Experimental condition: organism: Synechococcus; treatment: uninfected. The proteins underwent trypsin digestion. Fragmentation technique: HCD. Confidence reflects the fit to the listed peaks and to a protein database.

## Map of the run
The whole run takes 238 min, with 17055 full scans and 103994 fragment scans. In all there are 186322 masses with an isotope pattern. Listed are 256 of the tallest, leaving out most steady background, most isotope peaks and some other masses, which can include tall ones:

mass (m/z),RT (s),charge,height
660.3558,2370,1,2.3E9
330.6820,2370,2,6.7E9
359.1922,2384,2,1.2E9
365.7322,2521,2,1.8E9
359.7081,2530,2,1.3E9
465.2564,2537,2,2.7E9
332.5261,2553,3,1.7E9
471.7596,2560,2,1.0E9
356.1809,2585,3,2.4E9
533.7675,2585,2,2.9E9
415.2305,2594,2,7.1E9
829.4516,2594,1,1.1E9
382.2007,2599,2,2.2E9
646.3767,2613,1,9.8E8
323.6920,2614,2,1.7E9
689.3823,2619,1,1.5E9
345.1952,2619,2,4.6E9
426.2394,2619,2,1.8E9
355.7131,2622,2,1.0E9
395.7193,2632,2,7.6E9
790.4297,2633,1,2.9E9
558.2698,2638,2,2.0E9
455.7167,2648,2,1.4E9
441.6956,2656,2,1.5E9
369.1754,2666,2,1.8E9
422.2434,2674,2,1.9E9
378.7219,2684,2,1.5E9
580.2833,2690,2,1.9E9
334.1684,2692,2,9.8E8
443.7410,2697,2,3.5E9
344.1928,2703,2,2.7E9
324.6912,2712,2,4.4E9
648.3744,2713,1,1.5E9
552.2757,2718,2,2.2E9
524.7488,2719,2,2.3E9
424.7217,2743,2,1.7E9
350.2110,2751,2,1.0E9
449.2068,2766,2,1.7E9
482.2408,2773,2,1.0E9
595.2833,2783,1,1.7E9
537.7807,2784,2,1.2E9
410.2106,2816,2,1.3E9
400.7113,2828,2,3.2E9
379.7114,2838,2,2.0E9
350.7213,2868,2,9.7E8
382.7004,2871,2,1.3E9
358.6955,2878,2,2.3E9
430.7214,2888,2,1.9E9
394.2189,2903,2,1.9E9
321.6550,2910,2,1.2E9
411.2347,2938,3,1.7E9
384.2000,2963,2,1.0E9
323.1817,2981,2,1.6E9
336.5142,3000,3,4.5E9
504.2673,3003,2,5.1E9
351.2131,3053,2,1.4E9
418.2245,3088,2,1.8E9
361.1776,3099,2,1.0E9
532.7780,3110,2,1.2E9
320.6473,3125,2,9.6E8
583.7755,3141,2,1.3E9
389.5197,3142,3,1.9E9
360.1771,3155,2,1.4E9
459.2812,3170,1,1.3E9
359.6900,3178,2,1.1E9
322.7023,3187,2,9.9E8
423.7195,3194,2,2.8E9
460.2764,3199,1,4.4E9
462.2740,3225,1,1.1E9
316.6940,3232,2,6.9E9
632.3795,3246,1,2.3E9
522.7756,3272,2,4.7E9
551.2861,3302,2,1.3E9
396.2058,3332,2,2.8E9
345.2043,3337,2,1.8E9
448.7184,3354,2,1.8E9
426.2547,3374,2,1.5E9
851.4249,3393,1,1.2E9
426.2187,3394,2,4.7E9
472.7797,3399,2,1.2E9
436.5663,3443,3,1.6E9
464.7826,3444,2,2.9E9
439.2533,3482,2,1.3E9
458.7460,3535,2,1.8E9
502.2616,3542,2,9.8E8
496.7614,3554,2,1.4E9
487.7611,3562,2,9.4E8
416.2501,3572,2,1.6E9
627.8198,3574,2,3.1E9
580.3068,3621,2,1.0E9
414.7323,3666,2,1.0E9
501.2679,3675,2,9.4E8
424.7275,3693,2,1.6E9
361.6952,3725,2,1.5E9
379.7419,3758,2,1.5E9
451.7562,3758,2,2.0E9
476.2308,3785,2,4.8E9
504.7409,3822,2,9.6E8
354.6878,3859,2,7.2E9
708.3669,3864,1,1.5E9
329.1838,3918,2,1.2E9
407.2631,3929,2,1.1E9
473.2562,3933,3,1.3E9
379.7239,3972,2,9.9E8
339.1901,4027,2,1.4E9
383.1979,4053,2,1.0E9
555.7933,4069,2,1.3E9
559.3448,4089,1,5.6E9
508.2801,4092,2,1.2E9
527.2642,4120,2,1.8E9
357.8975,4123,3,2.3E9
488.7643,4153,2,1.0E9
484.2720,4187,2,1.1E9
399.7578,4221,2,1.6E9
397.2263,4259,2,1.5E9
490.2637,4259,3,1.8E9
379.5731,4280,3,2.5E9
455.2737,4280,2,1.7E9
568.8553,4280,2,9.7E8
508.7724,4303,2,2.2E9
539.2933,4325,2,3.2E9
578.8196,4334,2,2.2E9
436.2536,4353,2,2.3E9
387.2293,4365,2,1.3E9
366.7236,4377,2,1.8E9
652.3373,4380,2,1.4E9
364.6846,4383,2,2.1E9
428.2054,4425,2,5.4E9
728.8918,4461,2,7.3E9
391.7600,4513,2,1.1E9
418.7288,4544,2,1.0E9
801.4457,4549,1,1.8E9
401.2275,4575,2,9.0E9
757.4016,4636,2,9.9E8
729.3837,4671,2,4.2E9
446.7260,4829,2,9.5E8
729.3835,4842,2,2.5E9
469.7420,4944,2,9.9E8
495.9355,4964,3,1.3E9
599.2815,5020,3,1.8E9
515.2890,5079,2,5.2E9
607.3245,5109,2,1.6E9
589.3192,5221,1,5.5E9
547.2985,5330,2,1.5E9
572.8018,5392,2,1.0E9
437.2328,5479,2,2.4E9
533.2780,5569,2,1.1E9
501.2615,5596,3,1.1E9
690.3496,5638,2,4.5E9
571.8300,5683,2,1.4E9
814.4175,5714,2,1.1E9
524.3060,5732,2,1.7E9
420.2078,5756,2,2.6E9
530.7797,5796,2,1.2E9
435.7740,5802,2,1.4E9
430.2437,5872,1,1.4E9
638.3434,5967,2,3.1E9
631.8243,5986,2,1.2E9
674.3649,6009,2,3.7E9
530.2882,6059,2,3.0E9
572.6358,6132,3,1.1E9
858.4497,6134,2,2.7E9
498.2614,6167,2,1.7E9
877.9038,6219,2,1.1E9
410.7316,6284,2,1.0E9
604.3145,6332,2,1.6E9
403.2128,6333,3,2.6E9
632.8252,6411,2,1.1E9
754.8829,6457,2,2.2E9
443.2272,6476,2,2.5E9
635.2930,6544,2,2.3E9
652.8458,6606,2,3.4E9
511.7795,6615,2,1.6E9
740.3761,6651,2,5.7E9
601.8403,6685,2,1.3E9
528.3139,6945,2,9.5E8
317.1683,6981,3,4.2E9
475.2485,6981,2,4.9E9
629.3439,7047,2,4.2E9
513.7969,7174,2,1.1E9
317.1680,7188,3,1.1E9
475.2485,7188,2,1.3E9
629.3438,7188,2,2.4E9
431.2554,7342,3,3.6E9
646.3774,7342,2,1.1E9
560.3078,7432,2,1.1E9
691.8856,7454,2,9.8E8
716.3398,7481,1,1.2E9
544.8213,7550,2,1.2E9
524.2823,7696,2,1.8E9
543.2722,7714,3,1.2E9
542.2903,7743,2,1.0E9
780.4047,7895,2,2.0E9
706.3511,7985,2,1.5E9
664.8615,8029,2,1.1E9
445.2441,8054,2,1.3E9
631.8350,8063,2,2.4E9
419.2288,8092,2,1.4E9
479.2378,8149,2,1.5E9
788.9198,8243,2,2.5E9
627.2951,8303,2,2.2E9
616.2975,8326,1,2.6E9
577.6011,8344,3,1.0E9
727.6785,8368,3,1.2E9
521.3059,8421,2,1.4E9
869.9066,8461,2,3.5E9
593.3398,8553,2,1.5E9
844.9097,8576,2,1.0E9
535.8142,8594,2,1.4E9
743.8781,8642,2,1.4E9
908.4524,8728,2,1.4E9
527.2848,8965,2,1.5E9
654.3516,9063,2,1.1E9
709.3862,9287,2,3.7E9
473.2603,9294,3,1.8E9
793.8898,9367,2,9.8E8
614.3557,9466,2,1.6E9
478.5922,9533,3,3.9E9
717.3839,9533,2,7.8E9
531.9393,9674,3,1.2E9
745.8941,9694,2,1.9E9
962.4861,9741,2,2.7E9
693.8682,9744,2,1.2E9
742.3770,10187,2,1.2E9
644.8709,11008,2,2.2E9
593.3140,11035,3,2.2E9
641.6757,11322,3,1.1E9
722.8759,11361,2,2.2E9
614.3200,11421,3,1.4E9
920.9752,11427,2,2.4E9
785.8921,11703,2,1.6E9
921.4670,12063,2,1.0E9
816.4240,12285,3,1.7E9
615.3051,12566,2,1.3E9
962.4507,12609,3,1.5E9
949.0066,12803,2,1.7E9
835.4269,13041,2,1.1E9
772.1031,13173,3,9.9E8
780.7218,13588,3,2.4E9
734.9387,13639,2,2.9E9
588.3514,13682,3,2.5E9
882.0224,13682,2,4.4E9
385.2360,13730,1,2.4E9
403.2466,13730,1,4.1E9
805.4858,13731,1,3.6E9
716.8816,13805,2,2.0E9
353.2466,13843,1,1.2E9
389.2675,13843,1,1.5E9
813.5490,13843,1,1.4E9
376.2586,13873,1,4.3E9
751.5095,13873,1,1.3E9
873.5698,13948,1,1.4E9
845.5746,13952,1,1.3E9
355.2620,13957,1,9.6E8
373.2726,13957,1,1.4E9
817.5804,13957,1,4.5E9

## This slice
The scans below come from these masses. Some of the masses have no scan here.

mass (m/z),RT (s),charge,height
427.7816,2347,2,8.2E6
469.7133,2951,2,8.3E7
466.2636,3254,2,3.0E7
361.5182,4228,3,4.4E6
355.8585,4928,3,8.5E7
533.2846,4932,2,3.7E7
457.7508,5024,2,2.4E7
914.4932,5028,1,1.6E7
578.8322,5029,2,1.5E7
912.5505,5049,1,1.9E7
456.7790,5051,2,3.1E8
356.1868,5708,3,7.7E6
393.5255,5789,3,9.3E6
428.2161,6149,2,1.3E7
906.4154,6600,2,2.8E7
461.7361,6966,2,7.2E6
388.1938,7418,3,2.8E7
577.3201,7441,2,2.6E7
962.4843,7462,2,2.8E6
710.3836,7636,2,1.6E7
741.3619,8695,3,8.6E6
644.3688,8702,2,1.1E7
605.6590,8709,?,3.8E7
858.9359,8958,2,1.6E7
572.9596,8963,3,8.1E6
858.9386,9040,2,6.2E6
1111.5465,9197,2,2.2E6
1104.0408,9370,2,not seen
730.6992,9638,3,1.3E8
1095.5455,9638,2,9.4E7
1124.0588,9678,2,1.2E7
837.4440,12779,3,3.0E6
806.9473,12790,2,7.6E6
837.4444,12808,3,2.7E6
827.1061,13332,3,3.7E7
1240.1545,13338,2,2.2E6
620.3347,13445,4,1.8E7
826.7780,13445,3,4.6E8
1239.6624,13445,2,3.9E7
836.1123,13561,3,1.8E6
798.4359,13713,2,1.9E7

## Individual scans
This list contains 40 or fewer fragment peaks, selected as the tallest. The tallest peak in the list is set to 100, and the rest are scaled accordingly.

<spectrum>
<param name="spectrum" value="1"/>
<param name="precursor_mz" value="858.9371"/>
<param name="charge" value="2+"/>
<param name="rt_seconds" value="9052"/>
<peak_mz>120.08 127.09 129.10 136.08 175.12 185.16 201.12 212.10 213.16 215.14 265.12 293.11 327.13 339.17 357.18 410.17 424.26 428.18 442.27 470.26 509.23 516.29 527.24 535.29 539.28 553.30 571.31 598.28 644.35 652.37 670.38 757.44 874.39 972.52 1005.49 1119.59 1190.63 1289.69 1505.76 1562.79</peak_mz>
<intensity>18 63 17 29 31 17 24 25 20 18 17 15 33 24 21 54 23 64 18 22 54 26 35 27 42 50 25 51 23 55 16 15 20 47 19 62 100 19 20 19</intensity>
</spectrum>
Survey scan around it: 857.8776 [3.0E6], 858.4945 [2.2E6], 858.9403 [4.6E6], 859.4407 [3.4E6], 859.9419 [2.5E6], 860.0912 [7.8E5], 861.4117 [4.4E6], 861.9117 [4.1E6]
Ranked matches:
* LVLADAETATDAELER: about even
Interpreted peaks: 175.12 y1; 185.16 a2; 213.16 b2; 1005.49 y9

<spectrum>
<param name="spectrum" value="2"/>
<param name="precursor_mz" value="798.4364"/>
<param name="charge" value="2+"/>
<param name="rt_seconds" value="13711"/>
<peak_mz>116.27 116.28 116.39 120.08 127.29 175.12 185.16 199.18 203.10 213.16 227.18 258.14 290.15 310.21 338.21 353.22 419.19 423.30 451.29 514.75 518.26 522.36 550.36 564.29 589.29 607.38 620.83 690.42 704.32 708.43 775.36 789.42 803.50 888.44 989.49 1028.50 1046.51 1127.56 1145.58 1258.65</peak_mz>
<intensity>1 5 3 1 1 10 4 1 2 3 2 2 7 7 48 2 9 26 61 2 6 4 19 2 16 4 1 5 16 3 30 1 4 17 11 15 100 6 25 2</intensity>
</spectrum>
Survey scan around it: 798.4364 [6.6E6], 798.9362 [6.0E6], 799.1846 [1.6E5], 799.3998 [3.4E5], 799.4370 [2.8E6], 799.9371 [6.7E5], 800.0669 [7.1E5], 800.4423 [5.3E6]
Ranked matches:
* [-17.0265]-QLLLVGTLADAVEDR: almost certain
Interpreted peaks: 175.12 y1; 185.16 int. LV-CO; 199.18 int. LL-CO; 213.16 int. LV; 227.18 int. LL; 258.14 int. VGT; 290.15 y2; 310.21 a3; 338.21 b3; 419.19 y3; 423.30 a4; 451.29 b4; 514.75 y10-H2O^2+; 518.26 y4; 522.36 a5; 550.36 b5; 564.29 y11-H2O^2+; 589.29 y5; 607.38 b6; 620.83 y12-H2O^2+; 690.42 b7-H2O; 704.32 y6; 708.43 b7; 775.36 y7; 803.50 b8-H2O; 888.44 y8; 989.49 y9; 1028.50 y10-H2O; 1046.51 y10; 1127.56 y11-H2O; 1145.58 y11; 1258.65 y12

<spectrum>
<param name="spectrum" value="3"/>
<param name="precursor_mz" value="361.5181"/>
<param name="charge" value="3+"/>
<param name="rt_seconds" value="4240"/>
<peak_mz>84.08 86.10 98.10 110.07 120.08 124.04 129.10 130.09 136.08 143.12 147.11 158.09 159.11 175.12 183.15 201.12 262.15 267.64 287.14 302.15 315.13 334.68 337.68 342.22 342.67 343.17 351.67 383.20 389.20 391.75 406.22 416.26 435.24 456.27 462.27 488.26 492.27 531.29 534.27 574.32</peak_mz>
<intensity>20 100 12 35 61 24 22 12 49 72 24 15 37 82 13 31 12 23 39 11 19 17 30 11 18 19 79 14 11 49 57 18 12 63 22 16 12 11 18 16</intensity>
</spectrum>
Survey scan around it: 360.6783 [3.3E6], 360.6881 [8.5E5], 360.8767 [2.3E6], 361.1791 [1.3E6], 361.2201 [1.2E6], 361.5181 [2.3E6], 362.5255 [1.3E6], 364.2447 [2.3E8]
Ranked matches:
* GM[+15.9949]LPHN[+0.9840]ALGR: almost certain
Interpreted peaks: 86.10 Imm-L/I; 110.07 Imm-H; 158.09 y1-NH3; 175.12 y1; 334.68 y6^2+; 383.20 y7^2+; 416.26 y4; 488.26 b5-CH4SO; 531.29 y5; 534.27 int. PHN[+0.9840]AL

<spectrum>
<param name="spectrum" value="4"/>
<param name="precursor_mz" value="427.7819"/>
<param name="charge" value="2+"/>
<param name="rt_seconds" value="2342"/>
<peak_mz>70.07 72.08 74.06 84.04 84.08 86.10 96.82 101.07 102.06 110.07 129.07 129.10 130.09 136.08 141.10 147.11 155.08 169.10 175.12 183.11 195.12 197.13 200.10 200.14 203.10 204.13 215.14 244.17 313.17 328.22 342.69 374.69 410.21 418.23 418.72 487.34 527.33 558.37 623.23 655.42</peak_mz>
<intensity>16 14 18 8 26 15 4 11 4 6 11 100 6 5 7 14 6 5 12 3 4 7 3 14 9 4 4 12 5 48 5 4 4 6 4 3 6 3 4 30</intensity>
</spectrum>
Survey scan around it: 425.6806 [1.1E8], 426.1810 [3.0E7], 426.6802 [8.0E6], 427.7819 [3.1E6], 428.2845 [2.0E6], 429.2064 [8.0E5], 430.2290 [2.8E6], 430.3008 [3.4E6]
Ranked matches:
* AKPAALRK: more likely than not
Interpreted peaks: 70.07 Imm-P; 84.08 Imm-K-NH3; 86.10 Imm-L/I; 129.10 y1-H2O; 130.09 y1-NH3; 147.11 y1; 183.11 b2-NH3; 200.14 b2; 328.22 y6^2+; 487.34 y4; 558.37 y5; 655.42 y6

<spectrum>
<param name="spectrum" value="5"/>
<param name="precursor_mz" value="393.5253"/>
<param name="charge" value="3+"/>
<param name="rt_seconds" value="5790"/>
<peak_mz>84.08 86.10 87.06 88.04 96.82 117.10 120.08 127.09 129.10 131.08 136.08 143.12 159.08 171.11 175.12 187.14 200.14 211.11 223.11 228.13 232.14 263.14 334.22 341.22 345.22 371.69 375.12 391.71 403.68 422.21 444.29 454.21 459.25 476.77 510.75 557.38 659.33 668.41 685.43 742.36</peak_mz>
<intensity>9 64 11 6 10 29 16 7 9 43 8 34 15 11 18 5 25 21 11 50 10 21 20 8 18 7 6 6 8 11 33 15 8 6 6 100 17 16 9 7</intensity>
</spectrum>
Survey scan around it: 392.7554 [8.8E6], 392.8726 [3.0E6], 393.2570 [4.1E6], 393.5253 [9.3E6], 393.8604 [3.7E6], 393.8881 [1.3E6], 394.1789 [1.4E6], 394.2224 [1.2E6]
Ranked matches:
* SALTM[+15.9949]AEHFR: highly likely
Interpreted peaks: 86.10 Imm-L/I; 120.08 Imm-F; 131.08 a2; 159.08 b2; 175.12 y1; 371.69 y6-CH4SO^2+; 403.68 y6^2+; 422.21 y7-CH4SO^2+; 454.21 y7^2+; 459.25 y3; 510.75 y8^2+; 659.33 y5; 742.36 y6-CH4SO

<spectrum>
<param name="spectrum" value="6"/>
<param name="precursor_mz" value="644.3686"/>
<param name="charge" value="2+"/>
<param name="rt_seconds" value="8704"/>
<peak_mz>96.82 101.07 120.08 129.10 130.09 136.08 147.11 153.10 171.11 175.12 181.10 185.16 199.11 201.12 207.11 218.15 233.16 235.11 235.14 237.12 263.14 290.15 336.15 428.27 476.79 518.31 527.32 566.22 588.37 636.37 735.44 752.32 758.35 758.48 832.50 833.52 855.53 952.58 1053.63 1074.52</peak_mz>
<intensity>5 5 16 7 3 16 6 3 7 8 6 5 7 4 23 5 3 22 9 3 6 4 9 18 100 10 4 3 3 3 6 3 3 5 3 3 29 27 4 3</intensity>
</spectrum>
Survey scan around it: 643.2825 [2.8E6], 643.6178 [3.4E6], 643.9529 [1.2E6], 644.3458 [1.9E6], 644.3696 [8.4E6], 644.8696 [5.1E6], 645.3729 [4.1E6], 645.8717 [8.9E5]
Ranked matches:
* SFTPPGITVAVAK: almost certain
Interpreted peaks: 120.08 Imm-F; 129.10 y1-H2O; 130.09 y1-NH3; 147.11 y1; 171.11 int. GI; 181.10 int. TP-H2O; 199.11 int. TP; 201.12 y2-NH3; 207.11 a2; 218.15 y2; 235.11 b2; 336.15 b3; 428.27 y9^2+; 476.79 y10^2+; 518.31 y11-H2O^2+; 527.32 y11^2+; 588.37 y6; 758.48 y8; 855.53 y9; 952.58 y10; 1053.63 y11

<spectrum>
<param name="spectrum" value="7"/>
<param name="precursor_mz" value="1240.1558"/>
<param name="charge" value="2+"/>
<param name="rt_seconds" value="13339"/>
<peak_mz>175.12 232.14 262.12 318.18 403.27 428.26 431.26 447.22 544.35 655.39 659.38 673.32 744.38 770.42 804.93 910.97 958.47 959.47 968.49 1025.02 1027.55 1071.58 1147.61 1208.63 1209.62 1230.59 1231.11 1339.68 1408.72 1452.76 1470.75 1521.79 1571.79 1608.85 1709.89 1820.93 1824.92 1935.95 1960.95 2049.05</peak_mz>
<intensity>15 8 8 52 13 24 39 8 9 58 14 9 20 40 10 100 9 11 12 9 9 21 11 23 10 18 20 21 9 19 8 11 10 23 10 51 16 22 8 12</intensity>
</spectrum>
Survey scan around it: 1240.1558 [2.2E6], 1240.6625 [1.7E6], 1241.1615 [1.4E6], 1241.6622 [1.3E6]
Ranked matches:
* GLFIIDPDGVIMHSTIN[+0.9840]NLPVGR: almost certain
Interpreted peaks: 175.12 y1; 232.14 y2; 318.18 b3; 403.27 a4; 428.26 y4; 431.26 b4; 544.35 b5; 655.39 y6; 659.38 b6; 770.42 y7; 804.93 y15^2+; 910.97 y17^2+; 959.47 y18-H2O^2+; 968.49 y18^2+; 1025.02 y19^2+; 1027.55 b10; 1071.58 y10; 1208.63 y11; 1339.68 y12; 1408.72 b13; 1452.76 y13; 1608.85 y15; 1709.89 b16; 1820.93 y17; 1824.92 b17; 1935.95 y18; 2049.05 y19

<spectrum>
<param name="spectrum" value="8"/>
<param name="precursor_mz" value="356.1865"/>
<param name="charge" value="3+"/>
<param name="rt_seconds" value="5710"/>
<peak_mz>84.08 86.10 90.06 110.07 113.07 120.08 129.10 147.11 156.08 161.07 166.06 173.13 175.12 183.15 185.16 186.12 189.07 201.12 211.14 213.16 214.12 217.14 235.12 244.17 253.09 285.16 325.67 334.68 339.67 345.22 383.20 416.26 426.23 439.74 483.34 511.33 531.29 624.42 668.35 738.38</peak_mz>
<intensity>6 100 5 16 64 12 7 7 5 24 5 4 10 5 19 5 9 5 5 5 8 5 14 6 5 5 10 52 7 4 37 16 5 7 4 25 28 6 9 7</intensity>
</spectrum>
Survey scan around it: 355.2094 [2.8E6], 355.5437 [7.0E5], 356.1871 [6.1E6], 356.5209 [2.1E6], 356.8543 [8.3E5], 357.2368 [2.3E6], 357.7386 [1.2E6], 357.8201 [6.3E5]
Against scan 3, the neutral mass is about 15.99 Da lighter. Recurring here: that scan's y1, y4, y5, y6^2+ and y7^2+.
Ranked matches:
* GMLPHN[+0.9840]ALGR: almost certain
Interpreted peaks: 86.10 Imm-L/I; 110.07 Imm-H; 161.07 a2; 175.12 y1; 183.15 int. LP-CO; 189.07 b2; 211.14 int. LP; 235.12 int. PH; 253.09 int. HN[+0.9840]; 334.68 y6^2+; 345.22 y3; 383.20 y7^2+; 416.26 y4; 439.74 y8^2+; 531.29 y5; 668.35 y6

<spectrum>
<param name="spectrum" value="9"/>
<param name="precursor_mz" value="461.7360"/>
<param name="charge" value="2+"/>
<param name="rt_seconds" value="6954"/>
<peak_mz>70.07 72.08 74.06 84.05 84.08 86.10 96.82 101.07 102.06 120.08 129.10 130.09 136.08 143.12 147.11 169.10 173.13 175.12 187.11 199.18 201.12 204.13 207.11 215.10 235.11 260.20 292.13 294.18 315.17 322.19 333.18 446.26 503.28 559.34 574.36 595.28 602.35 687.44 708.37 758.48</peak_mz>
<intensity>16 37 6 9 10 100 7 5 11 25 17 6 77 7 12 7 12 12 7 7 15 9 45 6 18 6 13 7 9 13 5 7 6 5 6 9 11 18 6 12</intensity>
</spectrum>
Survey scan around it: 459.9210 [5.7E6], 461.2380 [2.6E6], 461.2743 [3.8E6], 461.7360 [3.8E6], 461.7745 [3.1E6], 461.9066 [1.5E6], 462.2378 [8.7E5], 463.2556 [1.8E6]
Ranked matches:
* VDLSADFR: about even
Interpreted peaks: 72.08 Imm-V; 86.10 Imm-L/I; 120.08 Imm-F; 175.12 y1; 187.11 a2; 215.10 b2; 322.19 y2; 595.28 y5; 708.37 y6

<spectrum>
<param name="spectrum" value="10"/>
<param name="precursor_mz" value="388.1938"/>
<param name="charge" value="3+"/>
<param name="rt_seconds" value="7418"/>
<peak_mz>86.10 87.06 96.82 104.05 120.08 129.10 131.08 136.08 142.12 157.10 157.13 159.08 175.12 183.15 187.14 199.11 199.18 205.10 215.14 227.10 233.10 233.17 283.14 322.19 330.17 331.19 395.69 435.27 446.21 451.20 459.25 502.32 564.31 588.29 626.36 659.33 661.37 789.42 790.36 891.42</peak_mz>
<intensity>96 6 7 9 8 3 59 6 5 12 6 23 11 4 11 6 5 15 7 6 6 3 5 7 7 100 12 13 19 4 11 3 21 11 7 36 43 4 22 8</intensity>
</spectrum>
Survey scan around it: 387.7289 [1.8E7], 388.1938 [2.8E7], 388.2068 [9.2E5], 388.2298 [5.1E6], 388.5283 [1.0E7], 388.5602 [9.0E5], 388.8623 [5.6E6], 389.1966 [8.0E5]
Relative to scan 5, this peptide measures about 15.99 Da lighter. The peaks in common include that scan's b2, y1, y3 and y5. Shifted by that mass, divided by the ion's charge: scan 5's y6^2+ to 395.69, y7^2+ to 446.21.
Ranked matches:
* SALTMAEHFR: almost certain
Interpreted peaks: 86.10 Imm-L/I; 104.05 Imm-M; 120.08 Imm-F; 131.08 a2; 159.08 b2; 175.12 y1; 187.14 int. LT-CO; 205.10 int. TM-CO; 215.14 int. LT; 233.10 int. TM; 322.19 y2; 330.17 y5^2+; 395.69 y6^2+; 446.21 y7^2+; 459.25 y3; 588.29 y4; 659.33 y5; 790.36 y6; 891.42 y7

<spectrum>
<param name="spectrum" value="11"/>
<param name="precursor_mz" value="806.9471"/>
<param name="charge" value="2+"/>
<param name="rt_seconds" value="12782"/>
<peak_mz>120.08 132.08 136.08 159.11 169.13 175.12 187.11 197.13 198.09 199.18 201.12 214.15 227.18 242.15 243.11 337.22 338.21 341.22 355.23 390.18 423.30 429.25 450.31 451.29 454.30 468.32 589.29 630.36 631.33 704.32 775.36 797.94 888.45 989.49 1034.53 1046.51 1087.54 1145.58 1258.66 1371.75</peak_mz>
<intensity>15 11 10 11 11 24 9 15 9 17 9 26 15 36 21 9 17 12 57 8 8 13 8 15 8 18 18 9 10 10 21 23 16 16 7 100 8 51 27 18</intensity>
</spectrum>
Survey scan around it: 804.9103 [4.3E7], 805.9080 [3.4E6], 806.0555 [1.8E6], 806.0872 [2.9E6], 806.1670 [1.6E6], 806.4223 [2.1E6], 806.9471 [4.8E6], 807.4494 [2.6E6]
Compared with scan 2, the neutral mass is about 17.02 Da heavier. The peaks in common include scan 2's y5, y6, y7, y8, y9, y10, y11 and y12. Moved by the same mass: that scan's b3 to 355.23, b4 to 468.32.
Ranked matches:
* QLLLVGTLADAVEDR: almost certain
Interpreted peaks: 175.12 y1; 199.18 int. LL-CO; 214.15 a2; 227.18 int. LL; 242.15 b2; 337.22 b3-H2O; 338.21 b3-NH3; 355.23 b3; 450.31 b4-H2O; 451.29 b4-NH3; 468.32 b4; 589.29 y5; 704.32 y6; 775.36 y7; 797.94 precursor-H2O^2+; 888.45 y8; 989.49 y9; 1046.51 y10; 1145.58 y11; 1258.66 y12; 1371.75 y13

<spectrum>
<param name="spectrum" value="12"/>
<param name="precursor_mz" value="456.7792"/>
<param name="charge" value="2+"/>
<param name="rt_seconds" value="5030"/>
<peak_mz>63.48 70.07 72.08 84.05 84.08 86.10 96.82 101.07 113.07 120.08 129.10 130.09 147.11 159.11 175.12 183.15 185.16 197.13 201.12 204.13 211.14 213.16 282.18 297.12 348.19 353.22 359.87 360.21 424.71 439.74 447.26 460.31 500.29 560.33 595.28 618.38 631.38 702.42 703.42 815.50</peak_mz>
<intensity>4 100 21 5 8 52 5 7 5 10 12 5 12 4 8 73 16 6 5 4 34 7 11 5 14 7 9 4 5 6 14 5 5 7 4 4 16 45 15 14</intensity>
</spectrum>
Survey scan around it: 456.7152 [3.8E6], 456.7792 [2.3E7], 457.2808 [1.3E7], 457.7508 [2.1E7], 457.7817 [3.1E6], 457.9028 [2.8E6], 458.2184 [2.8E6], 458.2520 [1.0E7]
Ranked matches:
* PLAAIVGGSK: almost certain
Interpreted peaks: 70.07 Imm-P; 72.08 Imm-V; 84.08 Imm-K-NH3; 86.10 Imm-L/I; 129.10 y1-H2O; 130.09 y1-NH3; 147.11 y1; 183.15 a2; 185.16 int. IV-CO; 211.14 b2; 213.16 int. IV; 282.18 b3; 348.19 y4; 353.22 b4; 447.26 y5; 560.33 y6; 631.38 y7; 815.50 y9

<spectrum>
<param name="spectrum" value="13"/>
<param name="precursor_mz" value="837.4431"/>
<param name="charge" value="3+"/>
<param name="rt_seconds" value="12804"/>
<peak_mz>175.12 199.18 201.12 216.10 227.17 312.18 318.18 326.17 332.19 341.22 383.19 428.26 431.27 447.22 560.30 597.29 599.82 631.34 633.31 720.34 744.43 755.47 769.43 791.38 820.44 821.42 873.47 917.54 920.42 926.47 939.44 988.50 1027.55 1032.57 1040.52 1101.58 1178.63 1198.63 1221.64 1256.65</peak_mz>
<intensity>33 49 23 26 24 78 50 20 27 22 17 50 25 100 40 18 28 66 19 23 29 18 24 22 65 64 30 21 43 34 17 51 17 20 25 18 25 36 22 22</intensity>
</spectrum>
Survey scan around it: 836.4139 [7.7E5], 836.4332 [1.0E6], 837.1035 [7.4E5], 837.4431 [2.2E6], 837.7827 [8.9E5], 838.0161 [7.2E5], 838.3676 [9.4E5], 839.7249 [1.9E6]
Ranked matches:
* GLFIIDPDGVIM[+15.9949]H[+15.9949]STINNLPVGR: less likely
Interpreted peaks: 175.12 y1; 318.18 b3; 326.17 int. IDP; 428.26 y4; 431.27 b4; 769.43 y7; 820.44 y15^2+; 926.47 y17^2+; 1027.55 b10; 1040.52 y19^2+

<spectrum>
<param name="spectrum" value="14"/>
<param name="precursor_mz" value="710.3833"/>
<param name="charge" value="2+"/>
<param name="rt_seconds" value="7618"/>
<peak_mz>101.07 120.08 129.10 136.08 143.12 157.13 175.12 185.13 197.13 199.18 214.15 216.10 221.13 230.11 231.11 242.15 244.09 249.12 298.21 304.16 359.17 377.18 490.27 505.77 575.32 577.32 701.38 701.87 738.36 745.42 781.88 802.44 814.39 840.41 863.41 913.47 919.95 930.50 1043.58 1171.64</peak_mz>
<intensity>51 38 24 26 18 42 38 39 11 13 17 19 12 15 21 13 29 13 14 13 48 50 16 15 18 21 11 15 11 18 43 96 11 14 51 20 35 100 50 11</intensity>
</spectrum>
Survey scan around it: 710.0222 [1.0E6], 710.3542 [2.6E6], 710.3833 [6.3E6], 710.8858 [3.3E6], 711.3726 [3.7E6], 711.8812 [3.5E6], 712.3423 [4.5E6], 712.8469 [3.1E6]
Ranked matches:
* FTQIQGGLTAVER: almost certain
Interpreted peaks: 101.07 Imm-Q; 120.08 Imm-F; 175.12 y1; 214.15 int. QI-CO; 221.13 a2; 230.11 int. TQ; 231.11 b2-H2O; 242.15 int. QI; 249.12 b2; 304.16 y2; 359.17 b3-H2O; 377.18 b3; 490.27 b4; 575.32 y5; 577.32 y11-H2O^2+; 701.38 precursor-H2O^2+; 701.87 precursor-NH3^2+; 745.42 y7; 802.44 y8; 913.47 y9-NH3; 930.50 y9; 1043.58 y10; 1171.64 y11

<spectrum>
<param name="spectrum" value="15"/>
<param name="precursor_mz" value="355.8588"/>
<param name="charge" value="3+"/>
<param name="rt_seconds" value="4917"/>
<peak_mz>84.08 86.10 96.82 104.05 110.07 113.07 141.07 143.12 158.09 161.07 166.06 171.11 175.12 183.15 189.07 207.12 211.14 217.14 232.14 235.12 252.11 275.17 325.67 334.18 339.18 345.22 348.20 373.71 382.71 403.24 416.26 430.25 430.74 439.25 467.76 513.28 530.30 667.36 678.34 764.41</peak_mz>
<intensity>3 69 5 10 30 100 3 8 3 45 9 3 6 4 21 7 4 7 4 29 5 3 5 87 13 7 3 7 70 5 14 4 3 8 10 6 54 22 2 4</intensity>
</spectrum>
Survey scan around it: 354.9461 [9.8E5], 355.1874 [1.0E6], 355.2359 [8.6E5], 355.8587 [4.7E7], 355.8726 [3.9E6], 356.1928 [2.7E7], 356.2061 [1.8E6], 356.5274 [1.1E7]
Compared with scan 8, this peptide measures about 0.98 Da lighter. Recurring here: scan 8's b2, y1, y3 and y4. Shifted by that mass, divided by the ion's charge: scan 8's y5 to 530.30, y6 to 667.36, y6^2+ to 334.18, y7^2+ to 382.71, y8^2+ to 439.25.
Ranked matches:
* GMLPHNALGR: almost certain
Interpreted peaks: 86.10 Imm-L/I; 104.05 Imm-M; 110.07 Imm-H; 143.12 int. LG-CO; 158.09 y1-NH3; 161.07 a2; 171.11 int. LG; 175.12 y1; 183.15 int. LP-CO; 189.07 b2; 207.12 int. PH-CO; 211.14 int. LP; 232.14 y2; 235.12 int. PH; 252.11 int. HN; 325.67 y6-NH3^2+; 334.18 y6^2+; 345.22 y3; 348.20 int. LPH; 382.71 y7^2+; 416.26 y4; 430.74 y8-NH3^2+; 439.25 y8^2+; 513.28 y5-NH3; 530.30 y5; 667.36 y6; 764.41 y7

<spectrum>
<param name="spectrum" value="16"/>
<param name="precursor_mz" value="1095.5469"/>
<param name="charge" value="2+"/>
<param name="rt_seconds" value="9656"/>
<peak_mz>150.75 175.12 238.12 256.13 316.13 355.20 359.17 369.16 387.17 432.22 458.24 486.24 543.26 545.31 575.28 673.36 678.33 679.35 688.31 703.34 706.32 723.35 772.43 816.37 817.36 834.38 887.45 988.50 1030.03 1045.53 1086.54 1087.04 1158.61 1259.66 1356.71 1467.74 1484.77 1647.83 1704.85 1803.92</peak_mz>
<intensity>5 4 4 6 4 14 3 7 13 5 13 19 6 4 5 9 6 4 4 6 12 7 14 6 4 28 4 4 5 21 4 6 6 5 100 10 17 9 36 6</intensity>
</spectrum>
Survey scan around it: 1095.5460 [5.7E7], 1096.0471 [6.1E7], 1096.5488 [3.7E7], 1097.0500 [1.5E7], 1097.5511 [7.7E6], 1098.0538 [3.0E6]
Ranked matches:
* MPSAVGYQPTLGTDVGALQER: almost certain
Interpreted peaks: 175.12 y1; 238.12 int. PSA-H2O; 256.13 int. PSA; 316.13 b3; 355.20 int. PSAV; 359.17 a4; 369.16 b4-H2O; 387.17 b4; 432.22 y3; 458.24 a5; 486.24 b5; 543.26 b6; 545.31 y4; 575.28 int. PSAVGY; 673.36 y6; 678.33 a7; 688.31 b7-H2O; 706.32 b7; 772.43 y7; 816.37 b8-H2O; 834.38 b8; 887.45 y8; 988.50 y9; 1030.03 y20^2+; 1045.53 y10; 1086.54 precursor-H2O^2+; 1087.04 precursor-NH3^2+; 1158.61 y11; 1259.66 y12; 1356.71 y13; 1467.74 y14-NH3; 1484.77 y14; 1647.83 y15; 1704.85 y16; 1803.92 y17

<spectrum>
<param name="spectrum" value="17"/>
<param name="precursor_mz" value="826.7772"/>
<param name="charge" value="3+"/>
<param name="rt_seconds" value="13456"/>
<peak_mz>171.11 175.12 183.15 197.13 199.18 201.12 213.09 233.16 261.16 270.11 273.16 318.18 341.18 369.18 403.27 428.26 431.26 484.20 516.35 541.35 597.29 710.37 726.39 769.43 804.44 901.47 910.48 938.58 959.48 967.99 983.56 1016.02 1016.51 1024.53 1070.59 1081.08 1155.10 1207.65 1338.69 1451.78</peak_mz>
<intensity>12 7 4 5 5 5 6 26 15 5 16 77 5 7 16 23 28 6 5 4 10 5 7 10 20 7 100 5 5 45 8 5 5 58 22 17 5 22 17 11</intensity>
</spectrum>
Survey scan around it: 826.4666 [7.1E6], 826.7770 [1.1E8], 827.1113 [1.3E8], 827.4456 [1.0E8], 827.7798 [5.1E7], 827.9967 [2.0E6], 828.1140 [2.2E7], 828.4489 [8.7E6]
Against scan 7, this peptide measures about 0.99 Da lighter. The peaks in common include scan 7's b3, b4, y1 and y4. Shifted by that mass: that scan's y7 to 769.43, y10 to 1070.59, y11 to 1207.65, y12 to 1338.69, y13 to 1451.78.
Ranked matches:
* GLFIIDPDGVIMHSTINNLPVGR: almost certain
Interpreted peaks: 171.11 b2; 175.12 y1; 197.13 int. PV; 213.09 int. DP; 233.16 int. LF-CO; 261.16 int. LF; 270.11 int. PDG; 318.18 b3; 369.18 int. PDGV; 403.27 a4; 428.26 y4; 431.26 b4; 541.35 y5; 726.39 y13^2+; 769.43 y7; 804.44 y15^2+; 901.47 y17-H2O^2+; 910.48 y17^2+; 959.48 y18-NH3^2+; 967.99 y18^2+; 983.56 y9; 1016.02 y19-NH3^2+; 1024.53 y19^2+; 1070.59 y10; 1081.08 y20^2+; 1207.65 y11; 1338.69 y12; 1451.78 y13

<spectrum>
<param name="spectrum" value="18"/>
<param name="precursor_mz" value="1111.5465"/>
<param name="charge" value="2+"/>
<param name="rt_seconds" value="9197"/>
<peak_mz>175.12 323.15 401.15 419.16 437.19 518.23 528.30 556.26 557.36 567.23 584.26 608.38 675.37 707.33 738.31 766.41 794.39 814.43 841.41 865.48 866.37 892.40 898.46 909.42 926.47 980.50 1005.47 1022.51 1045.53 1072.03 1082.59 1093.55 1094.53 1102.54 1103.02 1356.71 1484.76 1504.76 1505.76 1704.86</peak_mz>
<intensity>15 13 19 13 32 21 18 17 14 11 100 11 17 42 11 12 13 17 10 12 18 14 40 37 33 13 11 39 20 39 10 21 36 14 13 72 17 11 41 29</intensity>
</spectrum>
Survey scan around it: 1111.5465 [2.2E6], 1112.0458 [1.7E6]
Ranked matches:
* M[+15.9949]P[+15.9949]SAVGYQPTLGTDVGALQER: about even
Interpreted peaks: 175.12 y1; 401.15 b4-H2O; 419.16 b4; 518.23 b5; 738.31 b7; 866.37 b8; 1045.53 y10; 1102.54 precursor-H2O^2+; 1103.02 precursor-NH3^2+; 1356.71 y13; 1484.76 y14; 1704.86 y16

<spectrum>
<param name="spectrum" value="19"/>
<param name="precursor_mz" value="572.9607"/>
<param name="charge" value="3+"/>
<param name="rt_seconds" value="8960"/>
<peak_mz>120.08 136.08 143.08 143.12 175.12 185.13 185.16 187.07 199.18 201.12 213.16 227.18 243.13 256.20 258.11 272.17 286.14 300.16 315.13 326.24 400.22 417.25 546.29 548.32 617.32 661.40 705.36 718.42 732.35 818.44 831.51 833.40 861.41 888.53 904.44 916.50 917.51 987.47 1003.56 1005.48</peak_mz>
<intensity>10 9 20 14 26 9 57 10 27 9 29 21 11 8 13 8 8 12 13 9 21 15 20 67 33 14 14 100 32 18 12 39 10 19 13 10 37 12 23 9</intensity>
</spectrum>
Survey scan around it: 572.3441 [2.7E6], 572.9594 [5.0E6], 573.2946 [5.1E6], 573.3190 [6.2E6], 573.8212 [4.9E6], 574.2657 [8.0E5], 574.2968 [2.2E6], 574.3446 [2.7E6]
Ranked matches:
* LVLADAETATDAELER: almost certain
Interpreted peaks: 175.12 y1; 185.16 a2; 213.16 b2; 258.11 int. ADA; 300.16 int. LAD; 326.24 b3; 400.22 y3-NH3; 417.25 y3; 546.29 y4; 617.32 y5; 732.35 y6; 833.40 y7; 904.44 y8; 987.47 y9-H2O; 1005.48 y9

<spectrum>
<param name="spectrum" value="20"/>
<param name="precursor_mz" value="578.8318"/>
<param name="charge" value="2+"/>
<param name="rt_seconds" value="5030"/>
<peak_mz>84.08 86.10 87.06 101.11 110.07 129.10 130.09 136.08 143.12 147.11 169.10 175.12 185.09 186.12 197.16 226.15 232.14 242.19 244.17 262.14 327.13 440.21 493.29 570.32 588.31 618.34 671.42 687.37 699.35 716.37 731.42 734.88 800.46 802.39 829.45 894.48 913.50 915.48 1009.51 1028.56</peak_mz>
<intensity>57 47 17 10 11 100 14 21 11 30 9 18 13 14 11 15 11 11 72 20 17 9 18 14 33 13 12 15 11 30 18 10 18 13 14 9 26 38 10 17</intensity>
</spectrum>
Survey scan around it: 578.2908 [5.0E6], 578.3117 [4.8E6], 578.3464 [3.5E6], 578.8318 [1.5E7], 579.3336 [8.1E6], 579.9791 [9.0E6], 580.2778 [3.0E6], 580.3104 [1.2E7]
Ranked matches:
* KLLDSN[+0.9840]GALPK: highly likely
Interpreted peaks: 84.08 Imm-K-NH3; 86.10 Imm-L/I; 101.11 a1; 129.10 y1-H2O; 130.09 y1-NH3; 147.11 y1; 226.15 y2-H2O; 242.19 b2; 244.17 y2; 570.32 precursor-NH3^2+; 687.37 y7; 802.39 y8; 913.50 b9; 915.48 y9; 1028.56 y10

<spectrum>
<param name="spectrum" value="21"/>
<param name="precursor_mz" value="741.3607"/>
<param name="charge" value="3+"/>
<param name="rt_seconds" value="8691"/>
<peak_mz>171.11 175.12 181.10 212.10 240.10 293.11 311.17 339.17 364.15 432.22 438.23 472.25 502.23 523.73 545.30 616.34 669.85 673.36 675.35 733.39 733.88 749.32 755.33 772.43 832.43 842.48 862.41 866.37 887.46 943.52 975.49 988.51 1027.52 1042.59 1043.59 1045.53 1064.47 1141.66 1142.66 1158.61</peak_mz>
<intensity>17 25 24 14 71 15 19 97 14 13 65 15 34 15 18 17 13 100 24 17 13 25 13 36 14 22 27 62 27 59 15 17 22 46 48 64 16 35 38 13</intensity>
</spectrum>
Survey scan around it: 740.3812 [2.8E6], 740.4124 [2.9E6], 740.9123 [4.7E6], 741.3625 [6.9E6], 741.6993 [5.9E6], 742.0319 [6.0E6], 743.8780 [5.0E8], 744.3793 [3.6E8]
Relative to scan 16, the neutral mass is about 31.98 Da heavier. Shared peaks include scan 16's y3, y4, y6, y7, y8, y9, y10 and y11. Moved by the same mass: scan 16's b8 to 866.37.
Ranked matches:
* M[+31.9898]PSAVGYQPTLGTDVGALQER: more likely than not
Interpreted peaks: 175.12 y1; 432.22 y3; 545.30 y4; 616.34 y5; 669.85 y13-H2O^2+; 673.36 y6; 733.88 y14-H2O^2+; 772.43 y7; 866.37 b8; 887.46 y8; 988.51 y9; 1027.52 y10-H2O; 1045.53 y10; 1064.47 b10; 1158.61 y11

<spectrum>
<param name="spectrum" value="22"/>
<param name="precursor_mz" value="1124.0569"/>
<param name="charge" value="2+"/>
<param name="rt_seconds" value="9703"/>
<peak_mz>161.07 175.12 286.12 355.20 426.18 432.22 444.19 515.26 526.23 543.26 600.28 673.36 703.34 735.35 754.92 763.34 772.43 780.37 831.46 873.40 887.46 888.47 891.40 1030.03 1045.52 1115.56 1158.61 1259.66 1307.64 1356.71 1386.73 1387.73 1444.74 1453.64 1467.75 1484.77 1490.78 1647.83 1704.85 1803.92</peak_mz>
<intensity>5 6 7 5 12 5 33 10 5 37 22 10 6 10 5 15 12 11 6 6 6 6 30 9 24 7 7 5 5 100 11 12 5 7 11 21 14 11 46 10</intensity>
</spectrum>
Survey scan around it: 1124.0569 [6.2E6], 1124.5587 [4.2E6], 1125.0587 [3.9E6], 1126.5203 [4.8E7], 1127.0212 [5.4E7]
Relative to scan 16, this peptide measures about 57.02 Da heavier. Recurring here: scan 16's y11, y12, y13, y14, y15, y16, y17 and y20^2+. Shifted by that mass: scan 16's b4 to 444.19, b5 to 543.26, b6 to 600.28, b7 to 763.34, b8 to 891.40.
Ranked matches:
* [+57.0215]-MPSAVGYQPTLGTDVGALQER: more likely than not
* M[+57.0215]PSAVGYQPTLGTDVGALQER: less likely
Interpreted peaks (best match): 161.07 a1; 175.12 y1; 286.12 b2; 355.20 int. PSAV; 426.18 b4-H2O; 432.22 y3; 444.19 b4; 515.26 a5; 543.26 b5; 600.28 b6; 673.36 y6; 735.35 a7; 763.34 b7; 772.43 y7; 887.46 y8; 891.40 b8; 1030.03 y20^2+; 1045.52 y10; 1158.61 y11; 1259.66 y12; 1356.71 y13; 1467.75 y14-NH3; 1484.77 y14; 1647.83 y15; 1704.85 y16; 1803.92 y17

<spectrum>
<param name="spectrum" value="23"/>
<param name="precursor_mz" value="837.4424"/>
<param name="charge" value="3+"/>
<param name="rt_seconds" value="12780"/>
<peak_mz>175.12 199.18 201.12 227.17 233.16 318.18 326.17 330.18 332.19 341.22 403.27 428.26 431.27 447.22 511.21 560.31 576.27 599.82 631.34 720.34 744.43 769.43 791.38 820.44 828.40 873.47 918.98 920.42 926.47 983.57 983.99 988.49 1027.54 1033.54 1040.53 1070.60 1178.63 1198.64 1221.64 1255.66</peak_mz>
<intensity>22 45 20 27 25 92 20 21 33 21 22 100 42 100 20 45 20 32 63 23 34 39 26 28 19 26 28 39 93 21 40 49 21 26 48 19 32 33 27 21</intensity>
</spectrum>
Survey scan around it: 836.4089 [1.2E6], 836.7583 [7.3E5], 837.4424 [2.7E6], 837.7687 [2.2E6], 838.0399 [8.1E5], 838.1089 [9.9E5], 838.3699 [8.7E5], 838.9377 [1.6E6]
Relative to scan 17, this peptide measures about 32.00 Da heavier. The peaks in common include scan 17's b3, b4, y1, y4, y7, y9 and y10. Moved by the same mass, divided by the ion's charge: scan 17's y15^2+ to 820.44, y17^2+ to 926.47, y18^2+ to 983.99, y19^2+ to 1040.53.
Ranked matches:
* GLFIIDPDGVIM[+31.9898]HSTINNLPVGR: highly likely
Interpreted peaks: 175.12 y1; 318.18 b3; 326.17 int. IDP; 403.27 a4; 428.26 y4; 431.27 b4; 769.43 y7; 820.44 y15^2+; 926.47 y17^2+; 983.57 y9; 983.99 y18^2+; 1027.54 b10; 1040.53 y19^2+; 1070.60 y10; 1255.66 precursor^2+

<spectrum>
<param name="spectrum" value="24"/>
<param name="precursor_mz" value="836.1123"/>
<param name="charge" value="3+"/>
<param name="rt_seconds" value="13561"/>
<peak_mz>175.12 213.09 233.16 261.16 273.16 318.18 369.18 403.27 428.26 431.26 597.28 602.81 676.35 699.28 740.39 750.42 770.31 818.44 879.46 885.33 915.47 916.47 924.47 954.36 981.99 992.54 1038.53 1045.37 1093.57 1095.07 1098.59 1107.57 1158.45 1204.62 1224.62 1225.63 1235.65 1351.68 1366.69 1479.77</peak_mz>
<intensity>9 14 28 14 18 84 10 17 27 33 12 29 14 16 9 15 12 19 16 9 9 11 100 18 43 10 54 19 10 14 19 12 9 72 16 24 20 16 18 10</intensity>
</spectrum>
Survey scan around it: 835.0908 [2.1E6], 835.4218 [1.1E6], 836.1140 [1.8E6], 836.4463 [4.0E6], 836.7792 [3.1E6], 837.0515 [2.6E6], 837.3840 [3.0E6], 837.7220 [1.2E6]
Against scan 17, this peptide measures about 28.01 Da heavier. Shared peaks include that scan's b3, b4, y1 and y4. Shifted by that mass, divided by the ion's charge: that scan's y10 to 1098.59, y11 to 1235.65, y12 to 1366.69, y13 to 1479.77, y13^2+ to 740.39.
Ranked matches:
* GLFIIDPDGVIMHS[+27.9949]TINNLPVGR: about even
* GLFIIDPDGVIMHST[+27.9949]INNLPVGR: less likely
Interpreted peaks (best match): 175.12 y1; 213.09 int. DP; 233.16 int. LF-CO; 261.16 int. LF; 318.18 b3; 369.18 int. PDGV; 403.27 a4; 428.26 y4; 431.26 b4; 740.39 y13^2+; 818.44 y15^2+; 915.47 y17-H2O^2+; 924.47 y17^2+; 981.99 y18^2+; 1038.53 y19^2+; 1095.07 y20^2+; 1098.59 y10; 1235.65 y11; 1366.69 y12; 1479.77 y13

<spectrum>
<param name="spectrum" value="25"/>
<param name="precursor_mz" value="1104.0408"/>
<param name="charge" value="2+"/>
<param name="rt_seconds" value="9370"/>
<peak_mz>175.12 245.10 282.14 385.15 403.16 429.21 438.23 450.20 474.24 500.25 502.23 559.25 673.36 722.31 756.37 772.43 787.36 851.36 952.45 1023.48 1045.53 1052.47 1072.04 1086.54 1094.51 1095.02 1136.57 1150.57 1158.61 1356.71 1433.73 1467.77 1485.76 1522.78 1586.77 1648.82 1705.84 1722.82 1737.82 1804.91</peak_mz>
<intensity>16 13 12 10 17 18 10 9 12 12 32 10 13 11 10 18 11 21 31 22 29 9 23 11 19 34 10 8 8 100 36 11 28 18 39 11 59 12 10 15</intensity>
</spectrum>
Compared with scan 16, this peptide measures about 16.99 Da heavier. Recurring here: that scan's y1, y6, y7, y10, y11 and y13. Shifted by that mass: scan 16's b8 to 851.36.
Ranked matches:
* M[+15.9949]PSAVGYQ[+0.9840]PTLGTDVGALQER: highly likely
Interpreted peaks: 175.12 y1; 245.10 b2; 385.15 b4-H2O; 403.16 b4; 438.23 b5-CH4SO; 474.24 a5; 502.23 b5; 559.25 b6; 673.36 y6; 722.31 b7; 772.43 y7; 787.36 b8-CH4SO; 851.36 b8; 1045.53 y10; 1072.04 precursor-CH4SO^2+; 1095.02 precursor-H2O^2+; 1158.61 y11; 1356.71 y13; 1485.76 y14; 1648.82 y15; 1705.84 y16; 1804.91 y17

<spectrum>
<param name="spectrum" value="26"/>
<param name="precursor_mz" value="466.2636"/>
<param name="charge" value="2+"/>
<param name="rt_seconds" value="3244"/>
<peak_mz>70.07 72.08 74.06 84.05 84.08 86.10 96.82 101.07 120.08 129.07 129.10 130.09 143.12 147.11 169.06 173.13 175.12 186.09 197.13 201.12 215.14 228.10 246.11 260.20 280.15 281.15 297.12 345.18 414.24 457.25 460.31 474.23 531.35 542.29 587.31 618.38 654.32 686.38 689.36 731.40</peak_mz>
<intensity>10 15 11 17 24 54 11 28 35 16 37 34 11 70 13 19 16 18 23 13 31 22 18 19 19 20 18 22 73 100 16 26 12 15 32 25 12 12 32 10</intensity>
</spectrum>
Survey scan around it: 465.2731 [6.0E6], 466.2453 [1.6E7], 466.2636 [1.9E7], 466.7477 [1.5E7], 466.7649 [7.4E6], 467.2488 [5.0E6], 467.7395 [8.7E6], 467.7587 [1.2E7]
Ranked matches:
* QGQSASLIK: almost certain
Interpreted peaks: 84.05 Imm-Q-NH3; 84.08 Imm-K-NH3; 86.10 Imm-L/I; 101.07 a1; 129.10 y1-H2O; 130.09 y1-NH3; 147.11 y1; 169.06 b2-NH3; 173.13 int. SL-CO; 186.09 b2; 201.12 int. SL; 260.20 y2; 297.12 b3-NH3; 457.25 precursor-H2O^2+; 460.31 y4; 531.35 y5; 618.38 y6; 654.32 b7-H2O
Another precursor seems to contribute: SSAVLSPDR (2+), giving 175.12 y1; 246.11 b3; 474.23 y4; 587.31 y5; 686.38 y6

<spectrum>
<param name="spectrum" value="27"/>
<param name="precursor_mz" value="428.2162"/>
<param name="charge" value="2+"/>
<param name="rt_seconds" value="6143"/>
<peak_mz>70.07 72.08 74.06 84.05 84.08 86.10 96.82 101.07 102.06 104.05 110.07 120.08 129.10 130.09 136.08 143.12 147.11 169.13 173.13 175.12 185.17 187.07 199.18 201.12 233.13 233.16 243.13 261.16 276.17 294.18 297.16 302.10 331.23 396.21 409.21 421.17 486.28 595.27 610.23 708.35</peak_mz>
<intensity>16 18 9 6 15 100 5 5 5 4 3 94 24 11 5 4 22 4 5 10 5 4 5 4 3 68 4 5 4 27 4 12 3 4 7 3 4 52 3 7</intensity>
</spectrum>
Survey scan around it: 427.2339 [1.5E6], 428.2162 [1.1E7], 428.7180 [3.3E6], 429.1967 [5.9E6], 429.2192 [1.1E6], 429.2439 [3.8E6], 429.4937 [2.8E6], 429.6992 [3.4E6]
Ranked matches:
* FIGEDFK: almost certain
Interpreted peaks: 84.05 Imm-E-H2O; 84.08 Imm-K-NH3; 86.10 Imm-L/I; 102.06 Imm-E; 120.08 Imm-F; 129.10 y1-H2O; 130.09 y1-NH3; 147.11 y1; 187.07 int. GE; 233.16 a2; 261.16 b2; 276.17 y2-H2O; 294.18 y2; 302.10 int. GED; 409.21 y3; 595.27 y5; 708.35 y6

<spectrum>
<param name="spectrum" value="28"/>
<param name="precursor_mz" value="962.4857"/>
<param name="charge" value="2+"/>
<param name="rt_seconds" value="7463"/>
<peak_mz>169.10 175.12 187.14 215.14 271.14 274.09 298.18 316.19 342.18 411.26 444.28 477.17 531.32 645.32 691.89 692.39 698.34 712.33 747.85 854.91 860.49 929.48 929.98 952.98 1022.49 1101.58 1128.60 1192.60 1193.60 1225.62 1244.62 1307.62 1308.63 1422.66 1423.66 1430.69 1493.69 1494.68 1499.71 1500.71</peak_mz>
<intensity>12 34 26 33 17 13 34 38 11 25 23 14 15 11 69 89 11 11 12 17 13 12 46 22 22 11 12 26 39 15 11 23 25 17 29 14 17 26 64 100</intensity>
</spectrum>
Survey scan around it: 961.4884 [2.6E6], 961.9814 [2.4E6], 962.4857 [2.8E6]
Ranked matches: none found

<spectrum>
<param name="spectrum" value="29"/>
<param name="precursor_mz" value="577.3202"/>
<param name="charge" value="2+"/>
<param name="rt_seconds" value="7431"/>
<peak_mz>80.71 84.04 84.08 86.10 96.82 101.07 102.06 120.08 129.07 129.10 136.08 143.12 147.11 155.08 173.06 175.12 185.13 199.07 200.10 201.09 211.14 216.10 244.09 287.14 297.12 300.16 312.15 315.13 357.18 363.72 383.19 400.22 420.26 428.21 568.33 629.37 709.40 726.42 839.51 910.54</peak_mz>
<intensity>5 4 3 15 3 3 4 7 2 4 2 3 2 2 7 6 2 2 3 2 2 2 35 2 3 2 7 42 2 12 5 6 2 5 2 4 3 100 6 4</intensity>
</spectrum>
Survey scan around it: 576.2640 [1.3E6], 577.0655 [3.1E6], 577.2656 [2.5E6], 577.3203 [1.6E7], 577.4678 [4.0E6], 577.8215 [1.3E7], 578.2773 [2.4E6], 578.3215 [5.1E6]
Ranked matches:
* DGAALPGALAAAR: almost certain
Interpreted peaks: 86.10 Imm-L/I; 101.07 int. GA-CO; 129.07 int. GA; 155.08 int. PG; 173.06 b2; 175.12 y1; 185.13 int. AL; 200.10 int. GAA; 211.14 int. LP; 216.10 a3; 244.09 b3; 287.14 a4; 297.12 b4-H2O; 315.13 b4; 363.72 y8^2+; 400.22 a5; 420.26 y9^2+; 428.21 b5; 629.37 y7; 709.40 y8-NH3; 726.42 y8; 839.51 y9; 910.54 y10

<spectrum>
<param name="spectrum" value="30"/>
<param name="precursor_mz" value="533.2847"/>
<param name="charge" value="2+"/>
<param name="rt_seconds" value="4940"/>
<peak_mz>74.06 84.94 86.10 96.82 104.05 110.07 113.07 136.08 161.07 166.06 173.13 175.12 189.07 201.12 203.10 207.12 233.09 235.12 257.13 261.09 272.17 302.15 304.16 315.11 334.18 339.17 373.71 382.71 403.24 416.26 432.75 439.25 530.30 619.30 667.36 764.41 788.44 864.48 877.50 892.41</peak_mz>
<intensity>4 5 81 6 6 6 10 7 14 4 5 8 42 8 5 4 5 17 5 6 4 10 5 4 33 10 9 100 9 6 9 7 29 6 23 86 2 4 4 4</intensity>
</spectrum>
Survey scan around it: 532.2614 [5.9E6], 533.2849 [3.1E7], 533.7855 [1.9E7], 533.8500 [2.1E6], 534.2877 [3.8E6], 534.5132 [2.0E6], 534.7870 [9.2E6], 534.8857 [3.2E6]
The same neutral mass as scan 15, in a different charge state and at about the same time. Shared peaks include scan 15's y1, y4, y5, y6, y6^2+, y7, y7^2+ and y8^2+.
Ranked matches:
* GMLPHNALGR: almost certain
Interpreted peaks: 86.10 Imm-L/I; 104.05 Imm-M; 110.07 Imm-H; 161.07 a2; 175.12 y1; 189.07 b2; 207.12 int. PH-CO; 235.12 int. PH; 302.15 b3; 334.18 y6^2+; 382.71 y7^2+; 416.26 y4; 439.25 y8^2+; 530.30 y5; 667.36 y6; 764.41 y7; 877.50 y8

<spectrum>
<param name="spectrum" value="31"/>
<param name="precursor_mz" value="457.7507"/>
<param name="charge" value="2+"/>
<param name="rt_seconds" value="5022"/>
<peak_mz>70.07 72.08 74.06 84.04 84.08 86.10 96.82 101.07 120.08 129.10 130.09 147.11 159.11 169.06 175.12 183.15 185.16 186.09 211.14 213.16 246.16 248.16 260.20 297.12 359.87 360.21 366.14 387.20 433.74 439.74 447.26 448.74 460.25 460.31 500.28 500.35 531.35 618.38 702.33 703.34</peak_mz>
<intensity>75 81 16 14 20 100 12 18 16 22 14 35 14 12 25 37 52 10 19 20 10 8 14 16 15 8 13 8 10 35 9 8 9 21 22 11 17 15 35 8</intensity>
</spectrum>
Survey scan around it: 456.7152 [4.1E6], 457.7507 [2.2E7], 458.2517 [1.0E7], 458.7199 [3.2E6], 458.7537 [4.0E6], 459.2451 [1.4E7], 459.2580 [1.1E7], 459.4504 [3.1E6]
Compared with scan 26, the neutral mass is about 17.03 Da lighter. Shared peaks include that scan's y1, y2, y4, y5 and y6. Moved by the same mass: scan 26's b2 to 169.06.
Ranked matches:
* [-17.0265]-QGQSASLIK: almost certain
Interpreted peaks: 84.04 a1; 84.08 Imm-K-NH3; 86.10 Imm-L/I; 101.07 Imm-Q; 129.10 y1-H2O; 130.09 y1-NH3; 147.11 y1; 169.06 b2; 260.20 y2; 297.12 b3; 366.14 b4-H2O; 448.74 precursor-H2O^2+; 460.31 y4; 531.35 y5; 618.38 y6

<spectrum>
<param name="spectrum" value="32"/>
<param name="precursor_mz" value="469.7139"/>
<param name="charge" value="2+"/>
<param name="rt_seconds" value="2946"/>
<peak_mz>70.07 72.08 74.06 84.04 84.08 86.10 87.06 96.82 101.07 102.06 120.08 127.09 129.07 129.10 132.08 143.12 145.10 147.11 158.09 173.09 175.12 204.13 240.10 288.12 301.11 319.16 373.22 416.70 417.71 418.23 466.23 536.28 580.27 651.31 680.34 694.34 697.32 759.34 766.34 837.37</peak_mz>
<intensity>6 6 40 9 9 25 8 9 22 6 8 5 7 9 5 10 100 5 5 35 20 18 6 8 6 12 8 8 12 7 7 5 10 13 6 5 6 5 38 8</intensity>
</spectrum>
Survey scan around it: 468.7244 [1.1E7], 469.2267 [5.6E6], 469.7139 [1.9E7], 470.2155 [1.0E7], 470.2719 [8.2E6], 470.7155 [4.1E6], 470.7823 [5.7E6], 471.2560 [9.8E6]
Ranked matches:
* TADANFDGK: almost certain
Interpreted peaks: 74.06 a1; 84.08 Imm-K-NH3; 87.06 Imm-N; 120.08 Imm-F; 129.10 y1-H2O; 145.10 a2; 147.11 y1; 173.09 b2; 204.13 y2; 288.12 b3; 301.11 int. DAN; 319.16 y3; 466.23 y4; 580.27 y5; 651.31 y6; 766.34 y7; 837.37 y8

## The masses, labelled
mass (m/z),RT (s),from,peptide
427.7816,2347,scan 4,AKPAALRK (uncertain)
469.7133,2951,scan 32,TADANFDGK
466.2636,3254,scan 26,QGQSASLIK
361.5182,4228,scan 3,GM[+15.9949]LPHN[+0.9840]ALGR
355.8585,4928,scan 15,GMLPHNALGR
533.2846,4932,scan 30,GMLPHNALGR
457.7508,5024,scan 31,[-17.0265]-QGQSASLIK
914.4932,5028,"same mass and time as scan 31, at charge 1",[-17.0265]-QGQSASLIK
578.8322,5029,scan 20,KLLDSN[+0.9840]GALPK
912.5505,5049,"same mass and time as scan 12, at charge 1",PLAAIVGGSK
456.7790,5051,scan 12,PLAAIVGGSK
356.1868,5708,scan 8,GMLPHN[+0.9840]ALGR
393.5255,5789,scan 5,SALTM[+15.9949]AEHFR
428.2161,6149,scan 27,FIGEDFK
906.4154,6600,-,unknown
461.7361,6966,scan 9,VDLSADFR (uncertain)
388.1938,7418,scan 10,SALTMAEHFR
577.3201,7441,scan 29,DGAALPGALAAAR
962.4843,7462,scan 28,unknown
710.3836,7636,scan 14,FTQIQGGLTAVER
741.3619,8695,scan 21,M[+31.9898]PSAVGYQPTLGTDVGALQER (uncertain)
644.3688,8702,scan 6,SFTPPGITVAVAK
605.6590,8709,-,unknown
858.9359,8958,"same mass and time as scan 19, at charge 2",LVLADAETATDAELER
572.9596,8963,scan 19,LVLADAETATDAELER
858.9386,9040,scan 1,LVLADAETATDAELER (uncertain)
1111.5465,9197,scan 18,M[+15.9949]P[+15.9949]SAVGYQPTLGTDVGALQER (only a guess)
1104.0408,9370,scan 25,M[+15.9949]PSAVGYQ[+0.9840]PTLGTDVGALQER
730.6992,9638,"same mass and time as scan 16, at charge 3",MPSAVGYQPTLGTDVGALQER
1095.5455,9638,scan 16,MPSAVGYQPTLGTDVGALQER
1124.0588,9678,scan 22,[+57.0215]-MPSAVGYQPTLGTDVGALQER (site uncertain)
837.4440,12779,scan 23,GLFIIDPDGVIM[+31.9898]HSTINNLPVGR
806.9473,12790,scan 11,QLLLVGTLADAVEDR
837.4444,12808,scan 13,GLFIIDPDGVIM[+15.9949]H[+15.9949]STINNLPVGR (only a guess)
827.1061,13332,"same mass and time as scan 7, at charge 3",GLFIIDPDGVIMHSTIN[+0.9840]NLPVGR
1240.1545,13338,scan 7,GLFIIDPDGVIMHSTIN[+0.9840]NLPVGR
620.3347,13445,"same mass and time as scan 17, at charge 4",GLFIIDPDGVIMHSTINNLPVGR
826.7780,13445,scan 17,GLFIIDPDGVIMHSTINNLPVGR
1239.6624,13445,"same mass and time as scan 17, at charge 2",GLFIIDPDGVIMHSTINNLPVGR
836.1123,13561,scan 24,GLFIIDPDGVIMHS[+27.9949]TINNLPVGR (site uncertain)
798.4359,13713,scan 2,[-17.0265]-QLLLVGTLADAVEDR